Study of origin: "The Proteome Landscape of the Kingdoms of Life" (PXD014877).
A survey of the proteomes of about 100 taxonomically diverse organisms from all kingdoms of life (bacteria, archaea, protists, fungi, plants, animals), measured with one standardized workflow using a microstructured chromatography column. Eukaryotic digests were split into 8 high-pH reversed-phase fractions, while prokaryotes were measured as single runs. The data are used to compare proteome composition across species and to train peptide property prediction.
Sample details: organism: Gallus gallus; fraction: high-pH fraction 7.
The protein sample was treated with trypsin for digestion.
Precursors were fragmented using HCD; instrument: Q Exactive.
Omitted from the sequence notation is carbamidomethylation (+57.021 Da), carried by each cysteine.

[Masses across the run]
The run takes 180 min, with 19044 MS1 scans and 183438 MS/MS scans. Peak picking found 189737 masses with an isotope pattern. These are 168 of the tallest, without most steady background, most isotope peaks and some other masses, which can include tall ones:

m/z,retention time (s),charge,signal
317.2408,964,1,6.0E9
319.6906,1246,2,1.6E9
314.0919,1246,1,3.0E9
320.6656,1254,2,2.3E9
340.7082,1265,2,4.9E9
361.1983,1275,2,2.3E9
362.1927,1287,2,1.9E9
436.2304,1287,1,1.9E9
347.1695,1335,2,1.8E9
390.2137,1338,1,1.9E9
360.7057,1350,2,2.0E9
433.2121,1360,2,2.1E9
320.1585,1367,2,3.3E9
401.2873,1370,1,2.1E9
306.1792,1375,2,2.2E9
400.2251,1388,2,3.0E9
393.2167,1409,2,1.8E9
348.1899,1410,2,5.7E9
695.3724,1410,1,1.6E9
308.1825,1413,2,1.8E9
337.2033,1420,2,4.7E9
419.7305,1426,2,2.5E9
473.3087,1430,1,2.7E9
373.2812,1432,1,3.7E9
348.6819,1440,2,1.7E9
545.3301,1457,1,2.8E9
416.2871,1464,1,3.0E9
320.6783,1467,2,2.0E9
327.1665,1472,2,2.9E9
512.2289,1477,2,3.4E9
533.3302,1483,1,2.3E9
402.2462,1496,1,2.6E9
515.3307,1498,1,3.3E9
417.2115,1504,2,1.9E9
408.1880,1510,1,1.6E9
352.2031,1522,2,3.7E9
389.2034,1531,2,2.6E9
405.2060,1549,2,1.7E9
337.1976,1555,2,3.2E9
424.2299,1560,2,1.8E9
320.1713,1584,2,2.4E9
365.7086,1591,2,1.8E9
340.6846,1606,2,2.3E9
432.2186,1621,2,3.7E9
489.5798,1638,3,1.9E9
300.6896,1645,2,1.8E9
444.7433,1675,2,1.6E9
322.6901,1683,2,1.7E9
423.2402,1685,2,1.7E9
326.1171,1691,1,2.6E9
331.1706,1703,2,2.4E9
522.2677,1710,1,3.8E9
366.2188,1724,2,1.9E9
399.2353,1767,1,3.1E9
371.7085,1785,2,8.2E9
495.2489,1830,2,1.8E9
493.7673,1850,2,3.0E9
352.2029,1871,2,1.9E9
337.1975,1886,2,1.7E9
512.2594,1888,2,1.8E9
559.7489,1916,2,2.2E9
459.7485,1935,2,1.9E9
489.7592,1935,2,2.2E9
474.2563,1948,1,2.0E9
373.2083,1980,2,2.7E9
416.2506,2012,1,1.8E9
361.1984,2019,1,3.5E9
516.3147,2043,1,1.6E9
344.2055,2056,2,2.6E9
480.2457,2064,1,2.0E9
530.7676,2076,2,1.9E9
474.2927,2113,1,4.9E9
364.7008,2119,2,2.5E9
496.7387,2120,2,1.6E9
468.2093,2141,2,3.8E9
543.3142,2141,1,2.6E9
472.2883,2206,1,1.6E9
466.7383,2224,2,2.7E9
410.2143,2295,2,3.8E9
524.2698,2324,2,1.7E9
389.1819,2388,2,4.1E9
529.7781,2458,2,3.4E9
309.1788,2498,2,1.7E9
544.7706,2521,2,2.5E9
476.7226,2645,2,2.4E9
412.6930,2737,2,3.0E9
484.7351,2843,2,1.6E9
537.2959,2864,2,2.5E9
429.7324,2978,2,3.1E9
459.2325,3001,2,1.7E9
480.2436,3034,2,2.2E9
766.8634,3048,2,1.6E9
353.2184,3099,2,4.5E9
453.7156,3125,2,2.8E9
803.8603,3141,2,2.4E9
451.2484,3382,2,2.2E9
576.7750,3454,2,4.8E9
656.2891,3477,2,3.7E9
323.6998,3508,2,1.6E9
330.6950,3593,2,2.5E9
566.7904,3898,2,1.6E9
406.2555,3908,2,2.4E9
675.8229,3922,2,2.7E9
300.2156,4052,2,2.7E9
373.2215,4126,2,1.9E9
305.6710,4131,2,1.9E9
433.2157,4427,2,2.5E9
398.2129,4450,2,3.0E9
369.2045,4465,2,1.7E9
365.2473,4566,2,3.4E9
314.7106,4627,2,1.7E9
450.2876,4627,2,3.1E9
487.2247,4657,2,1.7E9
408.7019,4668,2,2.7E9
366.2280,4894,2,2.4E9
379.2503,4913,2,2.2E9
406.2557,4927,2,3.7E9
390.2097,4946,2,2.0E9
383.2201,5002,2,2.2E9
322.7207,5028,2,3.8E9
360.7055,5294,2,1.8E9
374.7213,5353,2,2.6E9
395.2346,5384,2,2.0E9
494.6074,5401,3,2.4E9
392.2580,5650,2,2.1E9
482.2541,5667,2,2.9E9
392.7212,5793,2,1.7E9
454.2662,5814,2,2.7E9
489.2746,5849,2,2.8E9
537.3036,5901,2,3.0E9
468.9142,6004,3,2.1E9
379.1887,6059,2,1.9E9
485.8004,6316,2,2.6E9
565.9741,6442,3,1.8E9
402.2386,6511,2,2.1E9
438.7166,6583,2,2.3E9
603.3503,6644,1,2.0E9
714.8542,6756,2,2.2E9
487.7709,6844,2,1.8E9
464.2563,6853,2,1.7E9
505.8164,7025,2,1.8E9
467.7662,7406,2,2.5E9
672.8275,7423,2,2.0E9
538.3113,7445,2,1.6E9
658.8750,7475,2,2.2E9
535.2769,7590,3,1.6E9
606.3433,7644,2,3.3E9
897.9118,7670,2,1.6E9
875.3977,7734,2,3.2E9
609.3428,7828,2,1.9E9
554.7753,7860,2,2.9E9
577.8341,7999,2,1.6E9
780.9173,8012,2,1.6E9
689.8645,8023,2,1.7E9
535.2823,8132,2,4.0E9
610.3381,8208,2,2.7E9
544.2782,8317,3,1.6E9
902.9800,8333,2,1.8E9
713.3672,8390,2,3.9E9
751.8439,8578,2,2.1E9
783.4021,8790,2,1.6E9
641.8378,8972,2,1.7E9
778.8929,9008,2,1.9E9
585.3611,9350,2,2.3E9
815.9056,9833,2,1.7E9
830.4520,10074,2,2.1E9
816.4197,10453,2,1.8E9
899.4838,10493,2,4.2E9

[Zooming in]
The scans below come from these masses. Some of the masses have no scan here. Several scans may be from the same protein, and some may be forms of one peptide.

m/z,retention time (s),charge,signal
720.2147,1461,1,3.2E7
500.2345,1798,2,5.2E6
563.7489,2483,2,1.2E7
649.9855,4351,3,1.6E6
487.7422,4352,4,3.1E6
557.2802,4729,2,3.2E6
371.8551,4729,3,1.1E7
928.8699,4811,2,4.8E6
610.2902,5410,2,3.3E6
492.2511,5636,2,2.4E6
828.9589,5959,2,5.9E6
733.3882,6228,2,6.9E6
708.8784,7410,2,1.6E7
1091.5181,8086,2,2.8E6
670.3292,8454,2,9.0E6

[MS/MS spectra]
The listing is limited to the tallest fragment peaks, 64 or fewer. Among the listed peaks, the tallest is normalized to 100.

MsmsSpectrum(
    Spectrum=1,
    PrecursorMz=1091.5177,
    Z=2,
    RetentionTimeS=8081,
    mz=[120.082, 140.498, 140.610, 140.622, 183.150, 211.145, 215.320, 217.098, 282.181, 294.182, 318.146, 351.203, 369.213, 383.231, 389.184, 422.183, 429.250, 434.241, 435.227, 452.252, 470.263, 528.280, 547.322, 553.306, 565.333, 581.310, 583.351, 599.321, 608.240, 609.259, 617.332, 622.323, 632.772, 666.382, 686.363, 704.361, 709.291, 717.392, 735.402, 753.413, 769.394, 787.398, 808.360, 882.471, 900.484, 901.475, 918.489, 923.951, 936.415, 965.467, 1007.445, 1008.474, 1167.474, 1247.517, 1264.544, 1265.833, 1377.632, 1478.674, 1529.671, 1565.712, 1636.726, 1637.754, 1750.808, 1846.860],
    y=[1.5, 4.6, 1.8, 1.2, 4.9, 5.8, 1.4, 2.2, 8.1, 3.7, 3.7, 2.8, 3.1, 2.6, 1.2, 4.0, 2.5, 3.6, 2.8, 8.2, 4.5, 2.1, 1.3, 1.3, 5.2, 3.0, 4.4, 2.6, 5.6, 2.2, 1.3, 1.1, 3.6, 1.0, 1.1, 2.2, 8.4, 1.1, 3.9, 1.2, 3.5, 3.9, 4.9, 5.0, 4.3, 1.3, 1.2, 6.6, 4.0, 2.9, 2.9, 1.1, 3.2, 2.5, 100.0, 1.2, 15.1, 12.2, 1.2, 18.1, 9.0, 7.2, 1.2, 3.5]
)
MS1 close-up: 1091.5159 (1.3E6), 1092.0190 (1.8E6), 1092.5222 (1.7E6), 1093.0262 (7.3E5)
Interpreted peaks: immonium F at 120.082 | internal-PL-28 at 183.150 | internal-PL at 211.145 | b2-18 at 217.098 | internal-PLA at 282.181 | b3-18 at 318.146 | internal-PLAS at 369.213 | internal-TPLA at 383.231 | y3 at 422.183 | internal-PLAST at 470.263 | b5-18 at 528.280 | b6-18 at 599.321 | y5 at 608.240 | b6 at 617.332 | y11^2 at 632.772 | b7-18 at 686.363 | b7 at 704.361 | y6 at 709.291 | b8-18 at 787.398 | y7 at 808.360 | b9-18 at 900.484 | b9 at 918.489 | y17^2 at 923.951 | y8 at 936.415 | y18-18^2 at 965.467 | y9 at 1007.445 | y10 at 1167.474 | y11-17 at 1247.517 | y11 at 1264.544 | y12 at 1377.632 | y13 at 1478.674 | y14 at 1565.712 | y15 at 1636.726 | y17 at 1846.860
Peptide candidates:
  FSTPLASTLPCAQVTGECSR, 0.99
Protein: Pleckstrin homology and RhoGEF domain containing G1 (PLEKHG1, A0A8V0XPU3)

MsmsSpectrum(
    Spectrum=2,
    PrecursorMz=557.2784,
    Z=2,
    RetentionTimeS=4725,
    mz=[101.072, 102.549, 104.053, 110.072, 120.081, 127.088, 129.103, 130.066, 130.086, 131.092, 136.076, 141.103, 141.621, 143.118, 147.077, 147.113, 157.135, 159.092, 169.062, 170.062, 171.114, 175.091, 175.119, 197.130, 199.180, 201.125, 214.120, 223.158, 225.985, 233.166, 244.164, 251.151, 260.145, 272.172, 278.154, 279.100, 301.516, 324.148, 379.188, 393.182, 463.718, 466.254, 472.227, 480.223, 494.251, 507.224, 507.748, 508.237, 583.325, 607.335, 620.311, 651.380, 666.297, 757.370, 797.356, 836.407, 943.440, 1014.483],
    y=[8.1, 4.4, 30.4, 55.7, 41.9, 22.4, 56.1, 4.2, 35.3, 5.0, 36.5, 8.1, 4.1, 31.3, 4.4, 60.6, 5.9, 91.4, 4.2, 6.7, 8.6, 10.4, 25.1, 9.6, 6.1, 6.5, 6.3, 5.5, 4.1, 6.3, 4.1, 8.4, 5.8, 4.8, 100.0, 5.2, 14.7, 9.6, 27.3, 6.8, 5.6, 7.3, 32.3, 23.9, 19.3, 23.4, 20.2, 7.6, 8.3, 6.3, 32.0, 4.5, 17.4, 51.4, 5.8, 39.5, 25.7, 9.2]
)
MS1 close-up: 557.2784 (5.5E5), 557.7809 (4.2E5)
Interpreted peaks: immonium M at 104.053 | immonium H at 110.072 | y1-18 at 129.103 | y1-17 at 130.086 | a2 at 143.118 | y1 at 147.113 | immonium W at 159.092 | b2 at 171.114 | internal-HI-28 at 223.158 | internal-HI at 251.151 | y2-18 at 260.145 | y2 at 278.154 | internal-WH at 324.148 | y6^2 at 379.188 | y3 at 393.182 | y7-17^2 at 463.718 | a4 at 466.254 | y7^2 at 472.227 | internal-HIND at 480.223 | b4 at 494.251 | y4 at 507.224 | y8^2 at 507.748 | b5 at 607.335 | y5 at 620.311 | y6 at 757.370 | b7 at 836.407 | y7 at 943.440 | y8 at 1014.483
Peptide candidates:
  VAWHINDMK, 0.99
Protein: Pleckstrin homology and RhoGEF domain containing G1 (PLEKHG1, A0A8V0XPU3)

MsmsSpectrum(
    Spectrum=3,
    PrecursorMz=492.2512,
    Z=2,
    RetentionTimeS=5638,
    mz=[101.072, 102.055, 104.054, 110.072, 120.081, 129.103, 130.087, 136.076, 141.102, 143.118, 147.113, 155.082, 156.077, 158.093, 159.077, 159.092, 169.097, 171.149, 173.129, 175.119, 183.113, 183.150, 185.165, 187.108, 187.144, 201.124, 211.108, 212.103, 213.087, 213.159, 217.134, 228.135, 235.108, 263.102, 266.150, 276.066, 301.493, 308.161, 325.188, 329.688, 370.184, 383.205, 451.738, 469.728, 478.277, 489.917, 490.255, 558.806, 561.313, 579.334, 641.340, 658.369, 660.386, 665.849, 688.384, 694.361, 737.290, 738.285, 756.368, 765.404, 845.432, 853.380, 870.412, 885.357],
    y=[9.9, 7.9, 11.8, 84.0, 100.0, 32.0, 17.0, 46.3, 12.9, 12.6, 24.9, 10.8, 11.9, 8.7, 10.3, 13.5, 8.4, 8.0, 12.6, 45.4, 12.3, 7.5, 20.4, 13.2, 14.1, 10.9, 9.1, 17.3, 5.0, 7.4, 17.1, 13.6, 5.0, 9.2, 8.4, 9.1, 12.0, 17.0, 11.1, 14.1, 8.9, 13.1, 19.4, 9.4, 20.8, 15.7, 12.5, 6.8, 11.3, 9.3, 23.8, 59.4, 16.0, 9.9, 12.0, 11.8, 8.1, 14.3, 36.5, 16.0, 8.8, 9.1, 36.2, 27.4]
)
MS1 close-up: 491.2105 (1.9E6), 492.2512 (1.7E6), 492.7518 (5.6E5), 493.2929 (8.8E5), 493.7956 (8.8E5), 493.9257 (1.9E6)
Interpreted peaks: immonium Y at 136.076 | y1-17 at 158.093 | immonium W at 159.092 | y1 at 175.119 | b2-17 at 211.108 | b2 at 228.135 | y3 at 478.277 | y4 at 641.340 | y5 at 756.368 | y6-17 at 853.380 | y6 at 870.412
Peptide candidates:
  LNDYLW(kyn)R, 0.90
Protein: Pleckstrin homology and RhoGEF domain containing G1 (PLEKHG1, A0A8V0XPU3)

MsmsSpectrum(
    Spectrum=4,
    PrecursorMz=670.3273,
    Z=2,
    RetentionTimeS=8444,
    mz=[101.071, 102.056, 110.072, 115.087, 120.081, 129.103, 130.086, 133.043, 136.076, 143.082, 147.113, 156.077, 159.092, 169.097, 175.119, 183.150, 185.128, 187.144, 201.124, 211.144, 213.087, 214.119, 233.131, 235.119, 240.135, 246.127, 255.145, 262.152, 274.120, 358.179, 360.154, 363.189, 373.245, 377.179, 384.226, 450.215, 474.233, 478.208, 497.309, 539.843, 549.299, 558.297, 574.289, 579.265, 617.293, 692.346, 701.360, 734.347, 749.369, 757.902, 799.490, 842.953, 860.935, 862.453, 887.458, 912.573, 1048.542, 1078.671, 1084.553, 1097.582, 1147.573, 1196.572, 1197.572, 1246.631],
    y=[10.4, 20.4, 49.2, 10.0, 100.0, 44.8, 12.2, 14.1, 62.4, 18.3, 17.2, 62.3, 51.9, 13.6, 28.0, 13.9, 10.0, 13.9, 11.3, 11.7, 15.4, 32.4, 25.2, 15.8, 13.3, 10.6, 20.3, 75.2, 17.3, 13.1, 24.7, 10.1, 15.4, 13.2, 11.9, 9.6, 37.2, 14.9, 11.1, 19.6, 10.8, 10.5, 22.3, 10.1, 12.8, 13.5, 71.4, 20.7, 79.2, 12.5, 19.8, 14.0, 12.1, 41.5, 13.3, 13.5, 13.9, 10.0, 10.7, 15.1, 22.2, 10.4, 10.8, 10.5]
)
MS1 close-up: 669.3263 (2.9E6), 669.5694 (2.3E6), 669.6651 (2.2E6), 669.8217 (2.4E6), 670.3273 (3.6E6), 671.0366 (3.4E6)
Interpreted peaks: immonium E at 102.056 | immonium F at 120.081 | y1-18 at 129.103 | y1-17 at 130.086 | y1 at 147.113 | immonium W at 159.092 | b3-18 at 274.120 | y3 at 363.189 | a4 at 450.215 | b4 at 478.208 | y5 at 579.265 | y6 at 692.346 | y7 at 749.369 | b8 at 862.453 | y9 at 1048.542
Peptide candidates:
  GSFWIGLTDSEK, 0.99
Protein: Collectin-12 (COLEC12, Q2LK54)

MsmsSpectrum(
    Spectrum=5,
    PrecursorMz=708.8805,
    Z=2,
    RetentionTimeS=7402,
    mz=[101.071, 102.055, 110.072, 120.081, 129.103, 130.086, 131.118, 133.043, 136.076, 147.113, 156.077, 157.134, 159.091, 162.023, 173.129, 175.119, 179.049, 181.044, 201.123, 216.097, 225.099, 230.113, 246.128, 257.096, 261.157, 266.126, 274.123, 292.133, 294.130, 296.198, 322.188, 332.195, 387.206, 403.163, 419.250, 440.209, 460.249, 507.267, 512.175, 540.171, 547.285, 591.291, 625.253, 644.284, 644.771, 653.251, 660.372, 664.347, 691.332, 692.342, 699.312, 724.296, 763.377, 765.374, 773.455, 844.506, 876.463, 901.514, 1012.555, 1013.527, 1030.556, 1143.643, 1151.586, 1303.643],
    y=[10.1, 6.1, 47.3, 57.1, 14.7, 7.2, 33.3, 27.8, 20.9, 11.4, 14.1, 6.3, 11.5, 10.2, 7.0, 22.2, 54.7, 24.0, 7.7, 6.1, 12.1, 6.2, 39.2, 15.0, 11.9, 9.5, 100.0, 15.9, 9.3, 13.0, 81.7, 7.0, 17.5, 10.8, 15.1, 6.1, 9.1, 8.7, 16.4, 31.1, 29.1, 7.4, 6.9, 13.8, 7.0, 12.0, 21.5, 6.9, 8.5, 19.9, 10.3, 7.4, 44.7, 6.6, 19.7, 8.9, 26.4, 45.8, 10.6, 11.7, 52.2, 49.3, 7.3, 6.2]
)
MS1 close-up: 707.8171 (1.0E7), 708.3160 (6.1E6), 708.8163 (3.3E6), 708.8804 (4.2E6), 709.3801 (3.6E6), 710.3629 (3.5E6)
Interpreted peaks: immonium Q at 101.071 | immonium E at 102.055 | y1-18 at 129.103 | y1-17 at 130.086 | immonium C(cam) at 133.043 | y1 at 147.113 | a2 at 246.128 | y2 at 261.157 | b2 at 274.123 | y3 at 332.195 | b3 at 387.206 | internal-CIE at 403.163 | y4 at 460.249 | y10-17^2 at 507.267 | y5 at 547.285 | y6 at 660.372 | y7 at 773.455 | y9 at 901.514 | y10-18 at 1012.555 | y10-17 at 1013.527 | y10 at 1030.556 | y11 at 1143.643
Peptide candidates:
  ICIEGALLSQANK, 0.99
Protein: Pleckstrin homology and RhoGEF domain containing G1 (PLEKHG1, A0A8V0XPU3)

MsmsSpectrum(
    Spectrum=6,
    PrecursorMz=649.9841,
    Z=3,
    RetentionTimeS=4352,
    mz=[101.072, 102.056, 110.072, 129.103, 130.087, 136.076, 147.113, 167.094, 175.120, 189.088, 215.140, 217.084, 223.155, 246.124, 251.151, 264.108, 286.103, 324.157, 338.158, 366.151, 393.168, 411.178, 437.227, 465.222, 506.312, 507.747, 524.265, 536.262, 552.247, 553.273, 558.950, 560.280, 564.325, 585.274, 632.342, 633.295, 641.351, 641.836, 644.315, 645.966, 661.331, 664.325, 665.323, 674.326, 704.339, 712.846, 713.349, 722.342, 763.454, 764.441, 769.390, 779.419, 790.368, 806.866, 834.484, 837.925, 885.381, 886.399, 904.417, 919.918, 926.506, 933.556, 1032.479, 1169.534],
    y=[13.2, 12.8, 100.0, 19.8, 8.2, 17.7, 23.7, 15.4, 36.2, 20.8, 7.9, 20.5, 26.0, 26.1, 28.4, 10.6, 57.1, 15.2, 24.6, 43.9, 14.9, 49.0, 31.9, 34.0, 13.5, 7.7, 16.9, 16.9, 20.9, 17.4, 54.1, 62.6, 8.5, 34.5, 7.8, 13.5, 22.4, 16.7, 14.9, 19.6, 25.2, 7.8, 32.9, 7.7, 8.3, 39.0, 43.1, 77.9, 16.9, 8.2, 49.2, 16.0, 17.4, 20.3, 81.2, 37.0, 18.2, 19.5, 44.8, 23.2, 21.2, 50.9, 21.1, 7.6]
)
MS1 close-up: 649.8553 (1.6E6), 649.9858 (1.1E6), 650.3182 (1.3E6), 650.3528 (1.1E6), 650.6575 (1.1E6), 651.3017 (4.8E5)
Interpreted peaks: immonium Q at 101.072 | immonium E at 102.056 | immonium H at 110.072 | y1 at 175.120 | a2 at 246.124 | b3-18 at 393.168 | b3 at 411.178 | b4 at 524.265 | y15^3 at 558.950 | y5 at 560.280 | y10^2 at 585.274 | b11^2 at 644.315 | y6 at 661.331 | y13-17^2 at 704.339 | y13^2 at 712.846 | y13^2 iso1 at 713.349 | y14^2 at 769.390 | b7 at 779.419 | y7 at 790.368 | y15^2 at 837.925 | y8-18 at 886.399 | y8 at 904.417 | y9 at 1032.479 | y10 at 1169.534
Peptide candidates:
  SWHLGVVHQNETPSSNR, 0.99
Protein: Pleckstrin homology and RhoGEF domain containing G1 (PLEKHG1, A0A8V0XPU3)

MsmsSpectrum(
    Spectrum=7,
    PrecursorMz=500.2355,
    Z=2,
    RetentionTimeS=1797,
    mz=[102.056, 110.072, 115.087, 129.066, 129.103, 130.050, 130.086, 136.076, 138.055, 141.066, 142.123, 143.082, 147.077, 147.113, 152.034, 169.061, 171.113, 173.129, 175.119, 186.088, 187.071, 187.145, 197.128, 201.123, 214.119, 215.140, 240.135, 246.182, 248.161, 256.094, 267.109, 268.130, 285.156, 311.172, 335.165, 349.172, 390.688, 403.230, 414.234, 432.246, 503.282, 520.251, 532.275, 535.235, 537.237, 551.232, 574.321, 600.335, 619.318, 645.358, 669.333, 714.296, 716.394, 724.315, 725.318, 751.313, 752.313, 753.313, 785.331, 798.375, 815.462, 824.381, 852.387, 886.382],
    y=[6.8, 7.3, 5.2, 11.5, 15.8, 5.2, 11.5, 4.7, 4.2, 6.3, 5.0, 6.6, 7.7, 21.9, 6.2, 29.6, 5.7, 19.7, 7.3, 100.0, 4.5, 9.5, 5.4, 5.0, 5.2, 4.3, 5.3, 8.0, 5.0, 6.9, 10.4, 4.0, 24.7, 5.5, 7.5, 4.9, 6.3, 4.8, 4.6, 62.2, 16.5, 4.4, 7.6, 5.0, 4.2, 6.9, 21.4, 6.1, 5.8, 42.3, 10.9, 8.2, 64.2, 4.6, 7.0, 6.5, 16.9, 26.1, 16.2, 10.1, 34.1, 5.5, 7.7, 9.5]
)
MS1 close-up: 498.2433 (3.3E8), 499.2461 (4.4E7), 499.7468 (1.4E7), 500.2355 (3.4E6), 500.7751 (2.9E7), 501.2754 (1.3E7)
Interpreted peaks: y1-18 at 129.103 | y1-17 at 130.086 | immonium Y at 136.076 | y1 at 147.113 | a2 at 187.145 | b2-18 at 197.128 | b2 at 215.140 | y3 at 349.172 | y5 at 551.232 | y6 at 714.296 | y7 at 785.331 | y8 at 886.382
Peptide candidates:
  LTAYSDSDK, 0.90
Protein: Pleckstrin homology and RhoGEF domain containing G1 (PLEKHG1, A0A8V0XPU3)

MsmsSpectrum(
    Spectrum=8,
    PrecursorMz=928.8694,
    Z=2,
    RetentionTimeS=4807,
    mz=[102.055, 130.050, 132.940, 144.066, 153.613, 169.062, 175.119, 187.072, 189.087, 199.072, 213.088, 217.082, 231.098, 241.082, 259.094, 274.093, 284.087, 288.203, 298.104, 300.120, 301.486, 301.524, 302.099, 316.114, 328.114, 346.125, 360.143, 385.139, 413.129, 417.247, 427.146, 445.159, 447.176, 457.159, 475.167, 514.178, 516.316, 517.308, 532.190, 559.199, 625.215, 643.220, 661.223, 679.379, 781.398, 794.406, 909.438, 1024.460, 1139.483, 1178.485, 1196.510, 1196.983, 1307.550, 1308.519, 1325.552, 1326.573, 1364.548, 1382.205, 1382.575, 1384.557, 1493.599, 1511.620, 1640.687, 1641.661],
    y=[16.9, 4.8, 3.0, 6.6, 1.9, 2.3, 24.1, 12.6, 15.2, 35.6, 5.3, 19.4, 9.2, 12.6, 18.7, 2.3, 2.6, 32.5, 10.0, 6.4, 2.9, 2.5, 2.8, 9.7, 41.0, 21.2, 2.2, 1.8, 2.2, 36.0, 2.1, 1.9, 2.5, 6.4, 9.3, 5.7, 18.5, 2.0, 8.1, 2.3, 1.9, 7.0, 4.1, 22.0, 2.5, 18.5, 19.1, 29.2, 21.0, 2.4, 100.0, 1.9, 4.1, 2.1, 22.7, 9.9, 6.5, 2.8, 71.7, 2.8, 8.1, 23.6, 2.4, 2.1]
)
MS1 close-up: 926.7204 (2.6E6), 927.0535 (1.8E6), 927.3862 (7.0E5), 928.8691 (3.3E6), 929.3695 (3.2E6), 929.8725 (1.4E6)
Interpreted peaks: immonium E at 102.055 | internal-EG-18 at 169.062 | y1 at 175.119 | internal-EG at 187.072 | a2 at 189.087 | b2-18 at 199.072 | internal-TE-18 at 213.088 | b2 at 217.082 | internal-TE at 231.098 | internal-EE-18 at 241.082 | internal-EE at 259.094 | internal-EGD-18 at 284.087 | y2 at 288.203 | internal-EEG-18 at 298.104 | internal-EGD at 302.099 | internal-EEG at 316.114 | b3-18 at 328.114 | b3 at 346.125 | internal-TEE at 360.143 | y3 at 417.247 | internal-EEGE at 445.159 | a4 at 447.176 | b4-18 at 457.159 | b4 at 475.167 | b5-18 at 514.178 | y4 at 516.316 | b5 at 532.190 | b6-18 at 643.220 | y5 at 679.379 | y6 at 794.406 | y7 at 909.438 | y8 at 1024.460 | y9 at 1139.483 | y10 at 1196.510 | y11-18 at 1307.550 | y11-17 at 1308.519 | y11 at 1325.552 | y12 at 1382.575 | y13-18 at 1493.599 | y13 at 1511.620
Peptide candidates:
  DTEEGEGDDDDYVEIR, 0.99
Protein: Pleckstrin homology and RhoGEF domain containing G1 (PLEKHG1, A0A8V0XPU3)

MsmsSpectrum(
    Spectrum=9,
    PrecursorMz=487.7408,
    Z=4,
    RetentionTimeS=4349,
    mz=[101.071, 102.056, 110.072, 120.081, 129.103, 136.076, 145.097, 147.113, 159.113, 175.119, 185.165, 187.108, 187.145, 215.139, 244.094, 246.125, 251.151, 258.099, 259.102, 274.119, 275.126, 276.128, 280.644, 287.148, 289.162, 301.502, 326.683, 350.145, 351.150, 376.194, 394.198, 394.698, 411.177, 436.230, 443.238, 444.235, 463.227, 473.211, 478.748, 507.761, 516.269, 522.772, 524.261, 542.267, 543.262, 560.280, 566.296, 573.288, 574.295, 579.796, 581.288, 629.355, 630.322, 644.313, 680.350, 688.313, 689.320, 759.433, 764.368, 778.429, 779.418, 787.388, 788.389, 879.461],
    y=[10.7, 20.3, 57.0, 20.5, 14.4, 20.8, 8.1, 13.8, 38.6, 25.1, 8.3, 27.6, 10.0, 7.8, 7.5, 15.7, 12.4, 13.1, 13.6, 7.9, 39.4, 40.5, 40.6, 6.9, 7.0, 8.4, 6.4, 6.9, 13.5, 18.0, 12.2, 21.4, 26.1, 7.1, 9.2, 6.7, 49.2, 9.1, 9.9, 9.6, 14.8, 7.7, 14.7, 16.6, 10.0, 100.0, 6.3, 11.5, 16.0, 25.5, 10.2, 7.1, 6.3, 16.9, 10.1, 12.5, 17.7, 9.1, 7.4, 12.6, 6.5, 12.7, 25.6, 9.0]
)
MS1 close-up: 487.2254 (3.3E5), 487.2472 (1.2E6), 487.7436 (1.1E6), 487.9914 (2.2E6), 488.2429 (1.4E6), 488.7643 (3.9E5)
The same neutral mass as scan 6, in a different charge state and at about the same time. Recurring here: scan 6's b3, b4, b7, b11^2, y1 and y5.
Interpreted peaks: immonium Q at 101.071 | immonium E at 102.056 | immonium H at 110.072 | y1 at 175.119 | internal-NE at 244.094 | a2 at 246.125 | internal-HL at 251.151 | b2 at 274.119 | y5^2 at 280.644 | y2 at 289.162 | y3 at 376.194 | b3 at 411.177 | y4 at 463.227 | b9^2 at 522.772 | b4 at 524.261 | y5-18 at 542.267 | y5 at 560.280 | b10^2 at 579.796 | b5 at 581.288 | b11^2 at 644.313 | b6 at 680.350 | b7 at 779.418
Peptide candidates:
  SWHLGVVHQNETPSSNR, 0.99
Protein: Pleckstrin homology and RhoGEF domain containing G1 (PLEKHG1, A0A8V0XPU3)

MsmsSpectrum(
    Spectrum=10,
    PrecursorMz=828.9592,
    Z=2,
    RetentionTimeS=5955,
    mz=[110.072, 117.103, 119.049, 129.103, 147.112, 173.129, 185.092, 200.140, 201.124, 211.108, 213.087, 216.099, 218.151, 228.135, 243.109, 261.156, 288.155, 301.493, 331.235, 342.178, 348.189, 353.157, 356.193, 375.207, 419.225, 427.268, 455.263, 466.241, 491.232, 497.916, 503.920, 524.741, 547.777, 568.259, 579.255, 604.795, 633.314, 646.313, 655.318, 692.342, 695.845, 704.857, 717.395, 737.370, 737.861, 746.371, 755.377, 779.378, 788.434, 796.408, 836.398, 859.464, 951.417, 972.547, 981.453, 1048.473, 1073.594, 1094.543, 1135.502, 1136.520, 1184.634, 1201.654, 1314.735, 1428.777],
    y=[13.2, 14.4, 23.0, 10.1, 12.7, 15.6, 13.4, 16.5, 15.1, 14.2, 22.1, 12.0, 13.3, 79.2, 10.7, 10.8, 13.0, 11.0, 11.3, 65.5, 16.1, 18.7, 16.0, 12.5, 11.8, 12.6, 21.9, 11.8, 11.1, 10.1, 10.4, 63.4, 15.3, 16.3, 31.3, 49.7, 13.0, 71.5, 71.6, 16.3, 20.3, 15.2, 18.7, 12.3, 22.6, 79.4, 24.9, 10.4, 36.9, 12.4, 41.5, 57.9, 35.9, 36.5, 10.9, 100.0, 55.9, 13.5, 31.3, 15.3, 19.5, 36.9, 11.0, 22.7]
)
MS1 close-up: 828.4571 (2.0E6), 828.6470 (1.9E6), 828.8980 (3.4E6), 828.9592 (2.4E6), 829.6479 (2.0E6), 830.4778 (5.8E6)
Interpreted peaks: y1-18 at 129.103 | y1 at 147.112 | a2 at 200.140 | y2-17 at 201.124 | b2-17 at 211.108 | y2 at 218.151 | b2 at 228.135 | y3 at 331.235 | b3 at 342.178 | internal-QNL at 356.193 | a4 at 427.268 | b4 at 455.263 | y7 at 717.395 | y8 at 788.434 | y9 at 859.464 | y10 at 972.547 | y11 at 1073.594 | y12-17 at 1184.634 | y12 at 1201.654 | y13 at 1314.735 | y14 at 1428.777
Peptide candidates:
  VQNLQTLAANNSALAK isolated at M+1, 0.99
Protein: Collectin-12 (COLEC12, Q2LK54)

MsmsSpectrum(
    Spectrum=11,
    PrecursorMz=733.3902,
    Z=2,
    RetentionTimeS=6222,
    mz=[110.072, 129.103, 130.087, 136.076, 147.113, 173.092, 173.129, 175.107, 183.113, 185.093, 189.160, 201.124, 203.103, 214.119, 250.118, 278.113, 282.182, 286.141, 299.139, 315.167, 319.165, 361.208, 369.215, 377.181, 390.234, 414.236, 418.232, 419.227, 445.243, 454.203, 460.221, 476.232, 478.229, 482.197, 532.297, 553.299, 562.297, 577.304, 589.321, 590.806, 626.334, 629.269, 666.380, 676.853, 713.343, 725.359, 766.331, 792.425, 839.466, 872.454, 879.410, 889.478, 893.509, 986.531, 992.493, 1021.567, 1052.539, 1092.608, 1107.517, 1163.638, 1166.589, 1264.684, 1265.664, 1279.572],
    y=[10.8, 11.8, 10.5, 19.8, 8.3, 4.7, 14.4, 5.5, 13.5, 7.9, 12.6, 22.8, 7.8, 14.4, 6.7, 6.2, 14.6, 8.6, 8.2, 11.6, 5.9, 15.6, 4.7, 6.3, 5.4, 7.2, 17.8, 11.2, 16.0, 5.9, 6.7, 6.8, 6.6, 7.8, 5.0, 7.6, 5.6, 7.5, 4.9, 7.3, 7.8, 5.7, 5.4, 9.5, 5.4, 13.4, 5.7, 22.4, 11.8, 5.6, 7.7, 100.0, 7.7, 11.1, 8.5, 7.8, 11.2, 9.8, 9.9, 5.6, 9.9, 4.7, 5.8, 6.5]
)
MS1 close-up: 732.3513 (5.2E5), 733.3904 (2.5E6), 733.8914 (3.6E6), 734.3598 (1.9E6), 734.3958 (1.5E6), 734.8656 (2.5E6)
Interpreted peaks: y1-18 at 129.103 | y1-17 at 130.087 | immonium Y at 136.076 | y1 at 147.113 | a2 at 173.129 | b2-18 at 183.113 | b2 at 201.124 | internal-VN at 214.119 | internal-NY-28 at 250.118 | internal-NY at 278.113 | b3-18 at 282.182 | y3-17 at 315.167 | internal-VNY at 377.181 | b4 at 414.236 | y4 at 419.227 | y8^2 at 445.243 | internal-TVNY at 478.229 | b5 at 577.304 | y7 at 792.425 | y8-17 at 872.454 | y8 at 889.478 | y9 at 1052.539 | y10 at 1166.589 | y11 at 1265.664
Peptide candidates:
  VTVNYPPYISNAK, 0.98
Protein: Opioid-binding protein/cell adhesion molecule homolog (OPCML, Q98892)

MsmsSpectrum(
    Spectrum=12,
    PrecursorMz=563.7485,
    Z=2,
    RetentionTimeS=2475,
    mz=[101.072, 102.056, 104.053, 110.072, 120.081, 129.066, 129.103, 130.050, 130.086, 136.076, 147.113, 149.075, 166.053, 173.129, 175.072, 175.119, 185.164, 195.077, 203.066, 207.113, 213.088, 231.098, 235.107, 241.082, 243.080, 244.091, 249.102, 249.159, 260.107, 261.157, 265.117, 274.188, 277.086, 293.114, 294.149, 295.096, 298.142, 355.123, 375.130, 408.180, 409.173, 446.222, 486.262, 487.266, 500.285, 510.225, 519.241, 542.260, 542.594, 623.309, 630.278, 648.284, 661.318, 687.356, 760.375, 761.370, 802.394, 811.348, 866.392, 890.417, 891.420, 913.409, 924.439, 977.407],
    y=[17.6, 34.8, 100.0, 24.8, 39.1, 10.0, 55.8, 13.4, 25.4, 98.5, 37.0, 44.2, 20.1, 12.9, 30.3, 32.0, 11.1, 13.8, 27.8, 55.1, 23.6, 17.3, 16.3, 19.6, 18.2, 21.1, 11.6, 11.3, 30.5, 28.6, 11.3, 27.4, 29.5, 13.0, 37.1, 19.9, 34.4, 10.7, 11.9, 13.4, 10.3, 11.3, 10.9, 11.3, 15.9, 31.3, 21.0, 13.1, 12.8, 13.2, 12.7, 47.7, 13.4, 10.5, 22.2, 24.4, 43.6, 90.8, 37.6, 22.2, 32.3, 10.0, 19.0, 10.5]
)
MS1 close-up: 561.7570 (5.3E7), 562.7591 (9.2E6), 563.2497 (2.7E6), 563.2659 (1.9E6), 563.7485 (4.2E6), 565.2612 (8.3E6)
Interpreted peaks: immonium E at 102.056 | y1-18 at 129.103 | y1-17 at 130.086 | immonium Y at 136.076 | y1 at 147.113 | a2 at 175.072 | b2 at 203.066 | y2 at 261.157 | b3-18 at 298.142 | y4 at 519.241 | y5-18 at 630.278 | y5 at 648.284 | y6 at 811.348 | y7 at 924.439
Peptide candidates:
  DSLYEEENK, 0.95
Protein: Pleckstrin homology and RhoGEF domain containing G1 (PLEKHG1, A0A8V0XPU3)

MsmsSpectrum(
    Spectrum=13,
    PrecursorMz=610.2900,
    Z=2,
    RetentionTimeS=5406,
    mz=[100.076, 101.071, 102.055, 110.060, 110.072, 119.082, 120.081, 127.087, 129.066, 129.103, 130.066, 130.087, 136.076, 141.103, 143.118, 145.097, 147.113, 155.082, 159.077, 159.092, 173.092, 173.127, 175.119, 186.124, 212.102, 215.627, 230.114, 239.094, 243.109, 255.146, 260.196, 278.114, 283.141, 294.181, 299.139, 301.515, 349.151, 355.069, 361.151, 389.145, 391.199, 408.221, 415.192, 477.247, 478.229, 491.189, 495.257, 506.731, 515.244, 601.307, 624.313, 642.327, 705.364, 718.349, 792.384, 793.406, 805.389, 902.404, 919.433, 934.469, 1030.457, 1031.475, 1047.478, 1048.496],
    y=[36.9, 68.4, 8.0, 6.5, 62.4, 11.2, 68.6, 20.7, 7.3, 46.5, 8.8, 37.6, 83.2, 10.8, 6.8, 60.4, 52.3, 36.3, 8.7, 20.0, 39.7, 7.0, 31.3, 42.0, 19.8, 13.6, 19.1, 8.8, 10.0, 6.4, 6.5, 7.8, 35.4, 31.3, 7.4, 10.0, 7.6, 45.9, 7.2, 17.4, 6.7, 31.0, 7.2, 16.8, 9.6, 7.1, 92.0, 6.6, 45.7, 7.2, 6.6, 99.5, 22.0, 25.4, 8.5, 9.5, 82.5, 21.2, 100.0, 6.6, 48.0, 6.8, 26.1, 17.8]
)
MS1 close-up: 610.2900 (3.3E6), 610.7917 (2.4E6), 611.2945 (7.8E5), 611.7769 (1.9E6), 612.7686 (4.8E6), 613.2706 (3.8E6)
Interpreted peaks: immonium Q at 101.071 | immonium F at 120.081 | y1-18 at 129.103 | y1-17 at 130.087 | immonium Y at 136.076 | a2 at 145.097 | y1 at 147.113 | b2-18 at 155.082 | b2 at 173.092 | internal-TQ-18 at 212.102 | internal-TQ at 230.114 | internal-QN at 243.109 | internal-NY at 278.114 | b3-18 at 283.141 | y2 at 294.181 | internal-FSN at 349.151 | y3-17 at 391.199 | y3 at 408.221 | b4 at 415.192 | y4-18 at 477.247 | y4-17 at 478.229 | y4 at 495.257 | y8-18^2 at 515.244 | y5-18 at 624.313 | y5 at 642.327 | y6 at 805.389 | y7-17 at 902.404 | y7 at 919.433 | y8-17 at 1030.457
Peptide candidates:
  ATQNYFSNFK, 0.99
Protein: Pleckstrin homology and RhoGEF domain containing G1 (PLEKHG1, A0A8V0XPU3)

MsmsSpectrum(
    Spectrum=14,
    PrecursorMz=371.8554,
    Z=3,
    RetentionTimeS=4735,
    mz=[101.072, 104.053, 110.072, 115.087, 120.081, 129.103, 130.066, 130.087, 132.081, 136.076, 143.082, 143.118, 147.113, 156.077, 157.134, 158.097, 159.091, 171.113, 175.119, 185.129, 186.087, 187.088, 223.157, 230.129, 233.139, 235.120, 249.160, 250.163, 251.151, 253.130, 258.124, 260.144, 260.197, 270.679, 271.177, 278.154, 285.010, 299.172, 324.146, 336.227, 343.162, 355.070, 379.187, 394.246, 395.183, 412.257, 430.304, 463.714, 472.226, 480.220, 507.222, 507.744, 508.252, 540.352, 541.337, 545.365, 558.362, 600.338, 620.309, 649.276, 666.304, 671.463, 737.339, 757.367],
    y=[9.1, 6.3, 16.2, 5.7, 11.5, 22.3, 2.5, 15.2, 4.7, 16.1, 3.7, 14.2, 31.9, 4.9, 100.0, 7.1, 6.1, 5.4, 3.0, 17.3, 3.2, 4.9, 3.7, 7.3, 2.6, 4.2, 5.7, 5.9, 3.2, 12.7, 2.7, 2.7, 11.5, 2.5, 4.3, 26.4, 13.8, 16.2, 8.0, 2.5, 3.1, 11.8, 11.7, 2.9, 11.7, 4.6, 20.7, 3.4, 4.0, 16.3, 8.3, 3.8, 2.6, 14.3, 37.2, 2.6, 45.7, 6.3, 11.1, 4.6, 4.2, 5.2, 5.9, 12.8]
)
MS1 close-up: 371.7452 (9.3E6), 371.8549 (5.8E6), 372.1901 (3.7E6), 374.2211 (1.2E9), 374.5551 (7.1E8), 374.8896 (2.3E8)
Same neutral mass as scan 2, at another charge and at about the same time. The peaks in common include that scan's y1, y2, y4, y5, y6, y6^2, y7^2 and y8^2.
Interpreted peaks: immonium M at 104.053 | immonium H at 110.072 | y1-18 at 129.103 | y1-17 at 130.087 | a2 at 143.118 | y1 at 147.113 | immonium W at 159.091 | b2 at 171.113 | y2-18 at 260.144 | y2 at 278.154 | internal-IND at 343.162 | y6^2 at 379.187 | internal-AWH at 395.183 | y7-17^2 at 463.714 | y7^2 at 472.226 | internal-HIND at 480.220 | y4 at 507.222 | y8^2 at 507.744 | y5 at 620.309 | y6 at 757.367
Peptide candidates:
  VAWHINDMK, 0.99
Protein: Pleckstrin homology and RhoGEF domain containing G1 (PLEKHG1, A0A8V0XPU3)

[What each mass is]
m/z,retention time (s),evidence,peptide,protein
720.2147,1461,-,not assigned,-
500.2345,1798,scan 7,LTAYSDSDK,PLEKHG1
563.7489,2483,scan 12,DSLYEEENK,PLEKHG1
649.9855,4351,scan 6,SWHLGVVHQNETPSSNR,PLEKHG1
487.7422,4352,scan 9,SWHLGVVHQNETPSSNR,PLEKHG1
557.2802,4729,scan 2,VAWHINDMK,PLEKHG1
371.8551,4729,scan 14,VAWHINDMK,PLEKHG1
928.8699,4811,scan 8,DTEEGEGDDDDYVEIR,PLEKHG1
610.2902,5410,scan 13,ATQNYFSNFK,PLEKHG1
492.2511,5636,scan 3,LNDYLW(kyn)R,PLEKHG1
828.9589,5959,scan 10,VQNLQTLAANNSALAK isolated at M+1,COLEC12
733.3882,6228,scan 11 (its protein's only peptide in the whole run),VTVNYPPYISNAK,OPCML (rests on one peptide)
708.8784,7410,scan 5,ICIEGALLSQANK,PLEKHG1
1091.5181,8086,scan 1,FSTPLASTLPCAQVTGECSR,PLEKHG1
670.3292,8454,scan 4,GSFWIGLTDSEK,COLEC12

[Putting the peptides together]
- Scans 1, 2, 3, 5, 6, 7, 8, 9, 12, 13 and 14: 9 peptides of Pleckstrin homology and RhoGEF domain containing G1 (PLEKHG1, A0A8V0XPU3). These scans cover residues 289-297, 495-507, 715-731, 820-828, 1202-1221, 1408-1433 and 1489-1504 of its 1530 residues.
- Scans 4 and 10: 2 peptides of Collectin-12 (COLEC12, Q2LK54). These scans cover residues 262-277 and 662-673 of its 742 residues.